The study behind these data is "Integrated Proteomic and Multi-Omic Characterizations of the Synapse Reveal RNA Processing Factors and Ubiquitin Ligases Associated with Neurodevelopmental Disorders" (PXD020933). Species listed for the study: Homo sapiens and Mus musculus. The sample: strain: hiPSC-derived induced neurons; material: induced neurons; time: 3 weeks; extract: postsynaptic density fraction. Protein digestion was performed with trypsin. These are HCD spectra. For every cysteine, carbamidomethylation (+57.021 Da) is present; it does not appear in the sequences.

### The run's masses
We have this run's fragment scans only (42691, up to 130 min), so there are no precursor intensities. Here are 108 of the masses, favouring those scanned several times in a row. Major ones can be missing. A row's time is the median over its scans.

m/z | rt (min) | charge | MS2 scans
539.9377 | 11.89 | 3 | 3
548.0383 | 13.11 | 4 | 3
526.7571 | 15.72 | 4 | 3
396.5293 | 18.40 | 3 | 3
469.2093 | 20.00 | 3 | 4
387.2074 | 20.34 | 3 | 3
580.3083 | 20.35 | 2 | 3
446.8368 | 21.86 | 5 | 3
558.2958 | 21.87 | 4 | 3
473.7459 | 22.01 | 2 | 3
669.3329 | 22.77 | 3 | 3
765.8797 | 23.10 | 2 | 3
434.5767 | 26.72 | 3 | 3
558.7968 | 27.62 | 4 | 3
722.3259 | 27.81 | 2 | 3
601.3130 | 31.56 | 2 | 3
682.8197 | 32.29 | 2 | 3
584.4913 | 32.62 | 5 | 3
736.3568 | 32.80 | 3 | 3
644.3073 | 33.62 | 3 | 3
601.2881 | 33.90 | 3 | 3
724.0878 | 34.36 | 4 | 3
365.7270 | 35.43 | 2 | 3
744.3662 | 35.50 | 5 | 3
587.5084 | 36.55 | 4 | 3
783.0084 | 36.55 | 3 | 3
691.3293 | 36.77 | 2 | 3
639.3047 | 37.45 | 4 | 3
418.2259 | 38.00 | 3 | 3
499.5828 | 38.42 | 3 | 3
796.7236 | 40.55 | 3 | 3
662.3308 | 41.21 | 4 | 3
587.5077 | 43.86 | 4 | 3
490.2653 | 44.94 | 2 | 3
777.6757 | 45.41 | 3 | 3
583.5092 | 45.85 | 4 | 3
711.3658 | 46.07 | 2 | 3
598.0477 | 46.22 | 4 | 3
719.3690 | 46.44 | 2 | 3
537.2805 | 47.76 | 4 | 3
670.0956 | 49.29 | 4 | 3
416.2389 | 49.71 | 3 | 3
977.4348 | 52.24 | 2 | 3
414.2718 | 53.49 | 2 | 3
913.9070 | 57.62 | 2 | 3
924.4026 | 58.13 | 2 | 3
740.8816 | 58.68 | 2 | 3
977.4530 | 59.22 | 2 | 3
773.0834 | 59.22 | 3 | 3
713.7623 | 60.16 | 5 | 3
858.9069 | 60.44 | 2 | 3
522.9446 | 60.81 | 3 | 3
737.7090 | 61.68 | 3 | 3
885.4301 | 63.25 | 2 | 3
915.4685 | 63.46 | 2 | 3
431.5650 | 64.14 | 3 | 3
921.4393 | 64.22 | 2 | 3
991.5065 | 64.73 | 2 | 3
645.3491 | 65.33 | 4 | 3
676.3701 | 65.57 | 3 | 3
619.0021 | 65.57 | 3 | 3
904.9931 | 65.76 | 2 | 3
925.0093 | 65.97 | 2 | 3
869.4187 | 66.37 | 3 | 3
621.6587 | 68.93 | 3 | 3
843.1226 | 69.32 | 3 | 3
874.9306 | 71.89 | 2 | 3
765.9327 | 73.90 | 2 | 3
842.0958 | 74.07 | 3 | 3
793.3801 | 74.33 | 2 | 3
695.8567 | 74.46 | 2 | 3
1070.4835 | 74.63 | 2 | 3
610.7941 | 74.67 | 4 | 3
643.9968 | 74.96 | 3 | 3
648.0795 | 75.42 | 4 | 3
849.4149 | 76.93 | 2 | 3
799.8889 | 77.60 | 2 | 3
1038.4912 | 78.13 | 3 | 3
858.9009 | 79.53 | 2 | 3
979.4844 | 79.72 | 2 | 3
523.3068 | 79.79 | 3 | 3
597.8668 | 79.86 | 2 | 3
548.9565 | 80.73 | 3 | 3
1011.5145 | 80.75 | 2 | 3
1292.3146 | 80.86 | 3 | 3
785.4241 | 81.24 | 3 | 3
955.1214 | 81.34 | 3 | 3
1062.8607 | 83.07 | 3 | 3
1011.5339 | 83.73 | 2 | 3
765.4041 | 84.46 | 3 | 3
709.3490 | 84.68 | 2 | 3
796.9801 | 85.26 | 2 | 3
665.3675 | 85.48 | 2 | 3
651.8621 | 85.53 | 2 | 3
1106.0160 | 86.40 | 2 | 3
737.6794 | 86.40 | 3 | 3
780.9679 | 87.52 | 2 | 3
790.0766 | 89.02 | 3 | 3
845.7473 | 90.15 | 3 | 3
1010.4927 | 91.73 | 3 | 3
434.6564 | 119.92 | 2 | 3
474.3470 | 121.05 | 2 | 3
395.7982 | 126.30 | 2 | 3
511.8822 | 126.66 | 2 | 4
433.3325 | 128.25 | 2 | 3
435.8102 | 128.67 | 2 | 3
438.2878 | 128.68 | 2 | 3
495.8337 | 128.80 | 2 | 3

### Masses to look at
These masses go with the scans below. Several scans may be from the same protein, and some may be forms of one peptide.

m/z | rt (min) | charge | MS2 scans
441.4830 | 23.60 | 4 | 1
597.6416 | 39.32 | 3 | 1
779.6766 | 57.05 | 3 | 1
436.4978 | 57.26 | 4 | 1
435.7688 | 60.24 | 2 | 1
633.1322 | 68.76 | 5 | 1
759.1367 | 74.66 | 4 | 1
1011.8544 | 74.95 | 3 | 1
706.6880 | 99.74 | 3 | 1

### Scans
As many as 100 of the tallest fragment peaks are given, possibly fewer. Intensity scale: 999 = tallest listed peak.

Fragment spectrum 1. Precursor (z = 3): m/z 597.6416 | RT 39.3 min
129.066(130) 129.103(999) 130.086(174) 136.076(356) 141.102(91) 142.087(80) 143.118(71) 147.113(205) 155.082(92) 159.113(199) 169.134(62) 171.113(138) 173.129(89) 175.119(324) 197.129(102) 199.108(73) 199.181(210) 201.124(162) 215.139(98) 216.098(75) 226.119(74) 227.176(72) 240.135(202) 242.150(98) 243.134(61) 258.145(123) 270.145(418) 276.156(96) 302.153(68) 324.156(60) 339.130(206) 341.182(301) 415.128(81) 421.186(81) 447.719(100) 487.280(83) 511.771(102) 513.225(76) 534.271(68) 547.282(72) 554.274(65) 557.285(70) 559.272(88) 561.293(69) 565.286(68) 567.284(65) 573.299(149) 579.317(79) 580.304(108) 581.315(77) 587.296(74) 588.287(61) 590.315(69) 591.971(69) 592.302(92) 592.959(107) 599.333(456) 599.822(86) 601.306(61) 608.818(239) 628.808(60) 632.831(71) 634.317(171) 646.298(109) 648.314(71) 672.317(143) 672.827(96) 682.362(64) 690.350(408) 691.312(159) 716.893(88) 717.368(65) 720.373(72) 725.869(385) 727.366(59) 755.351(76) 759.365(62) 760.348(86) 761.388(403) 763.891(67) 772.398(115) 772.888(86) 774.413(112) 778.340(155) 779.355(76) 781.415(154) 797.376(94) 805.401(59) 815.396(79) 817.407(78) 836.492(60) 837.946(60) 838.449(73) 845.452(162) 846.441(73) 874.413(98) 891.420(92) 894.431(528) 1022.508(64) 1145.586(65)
Candidates:
1. (fo)-LQAAYAGDKADDIQKR | 80%
From: Spectrin beta chain, non-erythrocytic 1 (SPTBN1, Q01082), if the peptide is right
Peak annotations:
270.15 → b2
690.35 → y12(2+)
761.39 → y14(2+)
725.87 → y13(2+)
136.08 → Imm-Y
175.12 → y1
341.18 → b3
608.82 → y11(2+)
845.45 → y7
573.30 → y10(2+)
774.41 → y6
242.15 → a2
487.28 → y8(2+)
142.09 → b1
1145.59 → y10
324.16 → b3-17

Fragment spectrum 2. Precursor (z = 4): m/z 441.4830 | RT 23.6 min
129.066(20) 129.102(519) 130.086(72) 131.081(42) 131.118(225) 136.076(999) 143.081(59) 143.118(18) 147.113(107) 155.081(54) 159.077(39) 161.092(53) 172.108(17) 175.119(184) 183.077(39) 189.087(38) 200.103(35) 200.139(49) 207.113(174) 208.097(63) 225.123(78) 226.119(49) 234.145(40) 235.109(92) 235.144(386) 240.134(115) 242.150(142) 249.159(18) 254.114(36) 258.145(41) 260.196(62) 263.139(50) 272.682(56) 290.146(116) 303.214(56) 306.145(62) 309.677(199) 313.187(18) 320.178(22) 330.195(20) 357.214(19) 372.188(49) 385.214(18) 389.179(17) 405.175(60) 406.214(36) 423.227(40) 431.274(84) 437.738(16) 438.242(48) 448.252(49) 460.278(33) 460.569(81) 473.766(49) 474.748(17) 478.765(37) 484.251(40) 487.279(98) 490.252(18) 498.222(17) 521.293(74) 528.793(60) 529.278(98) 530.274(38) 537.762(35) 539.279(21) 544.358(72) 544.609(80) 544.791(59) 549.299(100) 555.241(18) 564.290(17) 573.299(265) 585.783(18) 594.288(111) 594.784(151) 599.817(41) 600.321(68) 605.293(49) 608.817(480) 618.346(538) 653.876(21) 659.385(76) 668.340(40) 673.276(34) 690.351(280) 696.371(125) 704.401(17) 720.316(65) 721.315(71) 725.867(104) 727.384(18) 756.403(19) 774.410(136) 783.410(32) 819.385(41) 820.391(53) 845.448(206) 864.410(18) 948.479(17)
Candidates:
1. LQAAYAGDKADDIQKR | 99%
From: Spectrin beta chain, non-erythrocytic 1 (SPTBN1, Q01082)
Peak annotations:
136.08 → Imm-Y
608.82 → y11(2+)
690.35 → y12(2+)
573.30 → y10(2+)
845.45 → y7
175.12 → y1
207.11 → internal AY-28
242.15 → b2
774.41 → y6
725.87 → y13(2+)
529.28 → b5-18
487.28 → y8(2+)
235.11 → internal AY
431.27 → y3
460.57 → y12(3+)
225.12 → b2-17
659.39 → y5
544.36 → y4
600.32 → b6-18
306.15 → internal AAY
143.08 → internal AA
544.79 → y9(2+)
303.21 → y2
272.68 → y4(2+)
200.14 → internal KA
372.19 → internal AGDK
599.82 → y11-18(2+)
484.25 → y13(3+)
423.23 → y7(2+)
530.27 → b15(3+)
478.77 → y8-17(2+)
406.21 → y11(3+)
200.10 → internal QA
129.07 → internal AG
330.20 → y5(2+)
756.40 → y6-18
313.19 → b3
172.11 → internal QA-28
564.29 → y10-18(2+)

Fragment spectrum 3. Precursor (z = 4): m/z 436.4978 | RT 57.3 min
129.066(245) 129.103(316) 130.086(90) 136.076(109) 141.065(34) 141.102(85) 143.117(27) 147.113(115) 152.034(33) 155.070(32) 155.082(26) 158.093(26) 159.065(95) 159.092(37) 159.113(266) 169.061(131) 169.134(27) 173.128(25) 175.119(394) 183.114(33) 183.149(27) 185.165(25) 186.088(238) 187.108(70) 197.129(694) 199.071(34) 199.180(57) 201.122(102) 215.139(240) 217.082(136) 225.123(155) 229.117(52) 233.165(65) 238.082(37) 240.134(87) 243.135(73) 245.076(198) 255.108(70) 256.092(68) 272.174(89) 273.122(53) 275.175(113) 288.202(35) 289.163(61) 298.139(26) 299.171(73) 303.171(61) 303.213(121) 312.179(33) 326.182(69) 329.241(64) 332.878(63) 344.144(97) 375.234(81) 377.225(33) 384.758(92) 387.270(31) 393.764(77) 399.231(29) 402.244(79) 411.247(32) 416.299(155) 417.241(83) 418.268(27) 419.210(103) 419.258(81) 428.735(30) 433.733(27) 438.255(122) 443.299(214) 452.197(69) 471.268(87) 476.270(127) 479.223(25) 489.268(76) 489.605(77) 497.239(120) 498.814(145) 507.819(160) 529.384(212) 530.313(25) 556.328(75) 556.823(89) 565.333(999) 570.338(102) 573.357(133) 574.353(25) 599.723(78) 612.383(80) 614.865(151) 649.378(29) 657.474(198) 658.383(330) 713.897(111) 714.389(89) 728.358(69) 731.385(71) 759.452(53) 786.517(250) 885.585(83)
Candidates:
1. EIGQSVDEVEKLIKR | 99%
From: Spectrin beta chain, non-erythrocytic 1 (SPTBN1, Q01082)
Peak annotations:
565.33 → y9(2+)
175.12 → y1
658.38 → y11(2+)
159.11 → internal SV-28
786.52 → y6
215.14 → a2
186.09 → internal GQ
443.30 → y7(2+)
529.38 → y4
245.08 → internal DE
657.47 → y5
507.82 → y8(2+)
416.30 → y3
225.12 → b2-18
614.87 → y10(2+)
498.81 → y8-18(2+)
217.08 → internal DE-28
303.21 → y2
497.24 → b5-18
713.90 → y12-17(2+)
201.12 → internal EV-28
344.14 → internal VDE
384.76 → y6-18(2+)
556.82 → y9-17(2+)
885.59 → y7
393.76 → y6(2+)
556.33 → y9-18(2+)
243.14 → b2
299.17 → internal IGQ
255.11 → internal GQS-18
187.11 → internal SV
329.24 → y5(2+)
273.12 → internal GQS
229.12 → internal EV
377.23 → y9(3+)
649.38 → y11-18(2+)
158.09 → y1-17

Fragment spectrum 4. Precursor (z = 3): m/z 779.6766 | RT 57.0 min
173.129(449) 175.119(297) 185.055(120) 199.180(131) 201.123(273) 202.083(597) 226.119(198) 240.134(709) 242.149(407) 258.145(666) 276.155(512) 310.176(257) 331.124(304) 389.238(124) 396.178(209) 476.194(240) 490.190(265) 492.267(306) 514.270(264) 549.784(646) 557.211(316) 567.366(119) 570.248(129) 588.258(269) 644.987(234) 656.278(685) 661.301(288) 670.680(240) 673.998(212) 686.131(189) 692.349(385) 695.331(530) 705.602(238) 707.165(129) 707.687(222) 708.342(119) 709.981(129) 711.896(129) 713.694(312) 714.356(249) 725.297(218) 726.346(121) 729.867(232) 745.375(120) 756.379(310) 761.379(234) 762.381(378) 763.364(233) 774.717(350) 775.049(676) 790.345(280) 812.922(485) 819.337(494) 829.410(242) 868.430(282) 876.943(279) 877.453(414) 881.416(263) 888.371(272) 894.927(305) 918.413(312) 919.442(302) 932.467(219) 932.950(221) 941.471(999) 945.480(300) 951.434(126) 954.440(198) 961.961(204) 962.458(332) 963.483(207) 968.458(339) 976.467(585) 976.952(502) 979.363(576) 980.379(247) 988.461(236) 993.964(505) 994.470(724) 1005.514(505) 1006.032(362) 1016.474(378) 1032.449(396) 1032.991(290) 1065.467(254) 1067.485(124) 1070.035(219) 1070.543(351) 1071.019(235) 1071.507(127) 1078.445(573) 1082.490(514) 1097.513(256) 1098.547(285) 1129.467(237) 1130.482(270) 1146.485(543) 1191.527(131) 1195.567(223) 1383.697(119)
Candidates:
1. SW(diox)HNVYCVINNQEM(ox)GFYK | 85%
From: Spectrin beta chain, non-erythrocytic 1 (SPTBN1, Q01082)
Peak annotations:
656.28 → b5
979.36 → b7
1078.45 → b8
1146.49 → y9
1082.49 → y9-64
819.34 → b6
1032.45 → y8
557.21 → b4
918.41 → y7
661.30 → y5
790.35 → y6
490.19 → b7(2+)
514.27 → y4
310.18 → y2
1129.47 → y9-17
1195.57 → y10-64
1191.53 → b9
726.35 → y6-64

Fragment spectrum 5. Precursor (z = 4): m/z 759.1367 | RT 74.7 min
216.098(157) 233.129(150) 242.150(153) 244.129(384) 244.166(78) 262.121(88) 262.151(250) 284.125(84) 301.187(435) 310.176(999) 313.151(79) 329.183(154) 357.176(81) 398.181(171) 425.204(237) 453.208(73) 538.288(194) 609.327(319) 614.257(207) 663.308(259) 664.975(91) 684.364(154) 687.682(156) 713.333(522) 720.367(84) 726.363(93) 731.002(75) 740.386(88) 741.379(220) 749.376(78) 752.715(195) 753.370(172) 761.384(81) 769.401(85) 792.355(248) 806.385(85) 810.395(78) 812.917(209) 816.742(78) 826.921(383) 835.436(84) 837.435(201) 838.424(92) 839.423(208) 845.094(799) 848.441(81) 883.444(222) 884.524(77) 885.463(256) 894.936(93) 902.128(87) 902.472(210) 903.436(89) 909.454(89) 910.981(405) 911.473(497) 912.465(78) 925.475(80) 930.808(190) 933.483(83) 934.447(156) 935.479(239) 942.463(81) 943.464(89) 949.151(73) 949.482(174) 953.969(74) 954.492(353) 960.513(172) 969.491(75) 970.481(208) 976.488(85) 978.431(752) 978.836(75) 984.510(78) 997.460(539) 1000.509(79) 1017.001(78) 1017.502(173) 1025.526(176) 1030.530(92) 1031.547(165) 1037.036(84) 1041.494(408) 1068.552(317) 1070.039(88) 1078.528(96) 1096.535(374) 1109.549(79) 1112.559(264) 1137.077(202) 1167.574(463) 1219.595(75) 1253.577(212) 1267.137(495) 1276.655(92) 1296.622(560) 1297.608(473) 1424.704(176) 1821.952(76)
Candidates:
1. TAASGIPYHSEVPVSLKEAVCEVALDYK | 99%
From: Spectrin beta chain, non-erythrocytic 1 (SPTBN1, Q01082)
Peak annotations:
310.18 → y2
845.09 → y22(3+)
1296.62 → y11
997.46 → y8
1267.14 → y22(2+)
1167.57 → y10
910.98 → y16(2+)
244.13 → b3
1096.54 → y9
954.49 → y26(3+)
609.33 → y5
1068.55 → y19(2+)
425.20 → y3
902.47 → y16-17(2+)
812.92 → y14(2+)
614.26 → internal PYHSE
1137.08 → y20(2+)
837.44 → y7
538.29 → y4
930.81 → y25(3+)
1424.70 → y12
960.51 → y17(2+)
398.18 → internal PYH
216.10 → internal ASG
329.18 → internal KEA
1078.53 → y9-18
769.40 → y13(2+)
761.38 → b8
925.48 → b18-17(2+)
313.15 → b4-18
453.21 → internal HSEV

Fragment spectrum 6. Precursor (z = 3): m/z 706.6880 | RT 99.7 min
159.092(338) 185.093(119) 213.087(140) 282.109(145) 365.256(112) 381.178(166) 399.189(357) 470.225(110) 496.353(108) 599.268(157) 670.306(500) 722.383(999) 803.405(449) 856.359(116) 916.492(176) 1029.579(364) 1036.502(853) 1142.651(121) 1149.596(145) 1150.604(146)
Candidates:
1. (+26)-DASVAEAWLLGQEPYLSSR | 40%
From: Spectrin beta chain, non-erythrocytic 1 (SPTBN1, Q01082), if the peptide is right
Peak annotations:
722.38 → y6
1036.50 → y9
670.31 → b7
399.19 → b4
159.09 → Imm-W
381.18 → b4-18
599.27 → b6
1150.60 → y10 isotope
282.11 → b3-18
1149.60 → y10
213.09 → b2
185.09 → a2
470.23 → b5

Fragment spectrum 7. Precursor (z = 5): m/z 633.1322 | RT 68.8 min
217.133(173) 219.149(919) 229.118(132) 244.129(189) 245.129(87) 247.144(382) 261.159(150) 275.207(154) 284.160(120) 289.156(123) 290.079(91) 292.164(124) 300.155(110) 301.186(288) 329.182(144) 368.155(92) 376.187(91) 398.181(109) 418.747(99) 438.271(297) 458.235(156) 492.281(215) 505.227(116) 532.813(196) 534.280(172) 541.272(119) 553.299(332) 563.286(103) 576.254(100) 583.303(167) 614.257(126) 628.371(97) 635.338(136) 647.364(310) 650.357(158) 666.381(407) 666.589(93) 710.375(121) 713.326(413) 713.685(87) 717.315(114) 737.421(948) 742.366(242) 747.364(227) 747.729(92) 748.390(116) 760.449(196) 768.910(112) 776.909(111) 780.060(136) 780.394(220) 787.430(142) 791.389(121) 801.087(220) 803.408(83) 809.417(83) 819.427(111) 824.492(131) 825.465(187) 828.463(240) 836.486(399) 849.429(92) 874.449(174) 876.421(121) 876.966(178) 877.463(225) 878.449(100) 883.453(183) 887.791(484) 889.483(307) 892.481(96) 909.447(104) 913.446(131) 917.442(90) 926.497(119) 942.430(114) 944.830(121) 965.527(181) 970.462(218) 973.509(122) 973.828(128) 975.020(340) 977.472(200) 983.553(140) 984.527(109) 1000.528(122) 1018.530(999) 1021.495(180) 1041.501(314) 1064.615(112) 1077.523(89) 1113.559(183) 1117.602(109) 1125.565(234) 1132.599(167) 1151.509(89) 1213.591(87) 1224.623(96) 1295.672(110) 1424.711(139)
Relative to scan 5, the neutral mass is about 128.11 Da heavier. The peaks in common include scan 5's b3. Moved by the same mass: that scan's y2 to 438.27 (y3 here), y3 to 553.30 (y4 here), y4 to 666.38 (y5 here), y5 to 737.42 (y6 here), y7 to 965.53 (y8 here).
Candidates:
1. TAASGIPYHSEVPVSLKEAVCEVALDYKK | 99%
From: Spectrin beta chain, non-erythrocytic 1 (SPTBN1, Q01082)
Peak annotations:
737.42 → y6
887.79 → y23(3+)
713.33 → internal PYHSEV
666.38 → y5
836.49 → y7
975.02 → y17(2+)
553.30 → y4
438.27 → y3
1125.57 → y9
877.46 → y15(2+) isotope
801.09 → y21(3+)
244.13 → b3
965.53 → y8
876.97 → y15(2+)
1132.60 → y20(2+)
650.36 → y17(3+)
275.21 → y2
329.18 → internal KEA
1424.71 → y12
614.26 → internal PYHSE
973.51 → y26(3+)
284.16 → internal PVS
926.50 → y16(2+)
776.91 → y13(2+)
300.16 → internal EAV
1295.67 → y11
398.18 → internal PYH
563.29 → y9(2+)
418.75 → y7(2+)
1224.62 → y10
1213.59 → b12

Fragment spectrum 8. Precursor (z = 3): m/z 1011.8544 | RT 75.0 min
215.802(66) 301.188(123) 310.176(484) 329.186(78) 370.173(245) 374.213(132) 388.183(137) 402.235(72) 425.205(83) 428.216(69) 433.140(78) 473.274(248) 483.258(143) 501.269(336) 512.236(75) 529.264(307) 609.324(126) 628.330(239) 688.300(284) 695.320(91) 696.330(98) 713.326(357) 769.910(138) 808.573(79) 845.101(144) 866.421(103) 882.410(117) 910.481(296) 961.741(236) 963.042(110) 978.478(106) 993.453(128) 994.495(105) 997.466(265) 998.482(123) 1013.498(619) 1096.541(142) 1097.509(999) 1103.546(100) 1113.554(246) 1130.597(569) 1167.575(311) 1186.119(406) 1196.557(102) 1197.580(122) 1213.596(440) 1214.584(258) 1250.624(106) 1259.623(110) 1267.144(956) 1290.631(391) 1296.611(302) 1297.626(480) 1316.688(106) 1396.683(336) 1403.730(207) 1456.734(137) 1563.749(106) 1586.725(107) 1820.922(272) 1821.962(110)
Same neutral mass as scan 5, in a different charge state and at about the same time. Recurring here: scan 5's y2, y3, y5, y8, y9, y10, y11 and y22(2+).
Candidates:
1. TAASGIPYHSEVPVSLKEAVCEVALDYK | 90%
From: Spectrin beta chain, non-erythrocytic 1 (SPTBN1, Q01082)
Peak annotations:
1267.14 → y22(2+)
310.18 → y2
1213.60 → b12
713.33 → internal PYHSEV
501.27 → b6
1167.58 → y10
1296.61 → y11
1820.92 → y16
997.47 → y8
473.27 → a6
370.17 → b5-18
483.26 → b6-18
1096.54 → y9
388.18 → b5
609.32 → y5
425.21 → y3

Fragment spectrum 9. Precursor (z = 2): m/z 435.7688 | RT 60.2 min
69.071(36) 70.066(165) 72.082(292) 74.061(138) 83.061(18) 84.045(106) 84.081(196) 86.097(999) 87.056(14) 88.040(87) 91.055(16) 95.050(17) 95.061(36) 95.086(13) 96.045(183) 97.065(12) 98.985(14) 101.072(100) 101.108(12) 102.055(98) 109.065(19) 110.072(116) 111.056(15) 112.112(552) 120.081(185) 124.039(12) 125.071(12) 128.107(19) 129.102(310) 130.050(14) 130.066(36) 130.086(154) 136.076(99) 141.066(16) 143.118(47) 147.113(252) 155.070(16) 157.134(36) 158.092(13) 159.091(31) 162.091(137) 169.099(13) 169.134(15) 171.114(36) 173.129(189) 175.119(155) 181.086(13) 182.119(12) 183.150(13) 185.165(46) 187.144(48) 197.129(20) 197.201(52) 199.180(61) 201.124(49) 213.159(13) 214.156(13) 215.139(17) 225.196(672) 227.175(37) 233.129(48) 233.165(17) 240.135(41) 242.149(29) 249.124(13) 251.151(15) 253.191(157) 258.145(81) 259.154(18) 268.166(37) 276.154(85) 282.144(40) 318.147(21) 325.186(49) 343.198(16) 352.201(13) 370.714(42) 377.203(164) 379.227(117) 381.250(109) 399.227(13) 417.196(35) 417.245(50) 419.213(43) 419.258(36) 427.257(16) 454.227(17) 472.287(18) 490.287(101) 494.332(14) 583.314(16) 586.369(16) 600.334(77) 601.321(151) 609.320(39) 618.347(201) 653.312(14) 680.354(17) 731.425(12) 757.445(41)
Candidates:
1. (+26)-LLQLTEK | 55%
From: Spectrin beta chain, non-erythrocytic 1 (SPTBN1, Q01082) (or a close relative), if the peptide is right
Peak annotations:
86.10 → Imm-L/I
225.20 → a2
112.11 → a1
129.10 → y1-18
147.11 → y1
618.35 → y5
84.08 → Imm-K-17
377.20 → y3
253.19 → b2
130.09 → y1-17
601.32 → y5-17
74.06 → Imm-T
381.25 → b3
84.05 → Imm-E-18
490.29 → y4
101.07 → Imm-Q
102.06 → Imm-E
276.15 → y2
258.15 → y2-18
600.33 → y5-18
325.19 → internal QLT-18
187.14 → internal LT-28
242.15 → internal LQ
197.13 → internal LT-18
215.14 → internal LT
427.26 → p-17(2+)
343.20 → internal QLT
494.33 → b4
214.16 → internal LQ-28
731.43 → y6
101.11 → Imm-K

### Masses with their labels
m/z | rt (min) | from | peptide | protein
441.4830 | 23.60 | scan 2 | LQAAYAGDKADDIQKR | SPTBN1
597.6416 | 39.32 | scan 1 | (fo)-LQAAYAGDKADDIQKR (uncertain) | SPTBN1, if the peptide is right
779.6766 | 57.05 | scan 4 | SW(diox)HNVYCVINNQEM(ox)GFYK | SPTBN1
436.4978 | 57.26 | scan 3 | EIGQSVDEVEKLIKR | SPTBN1
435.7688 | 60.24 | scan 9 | (+26)-LLQLTEK (uncertain) | SPTBN1 (or a close relative), if the peptide is right
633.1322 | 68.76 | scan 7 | TAASGIPYHSEVPVSLKEAVCEVALDYKK | SPTBN1
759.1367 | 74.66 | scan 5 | TAASGIPYHSEVPVSLKEAVCEVALDYK | SPTBN1
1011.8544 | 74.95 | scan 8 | TAASGIPYHSEVPVSLKEAVCEVALDYK | SPTBN1
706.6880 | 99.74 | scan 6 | (+26)-DASVAEAWLLGQEPYLSSR (only a guess) | SPTBN1, if the peptide is right

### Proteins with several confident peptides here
- Scans 2, 3, 4, 5, 7 and 8: 5 peptides of Spectrin beta chain, non-erythrocytic 1 (SPTBN1, Q01082). These scans cover residues 1870-1885, 2044-2058, 2221-2238 and 2242-2270 of its 2364 residues. Scans 1, 6 and 9 may belong here too.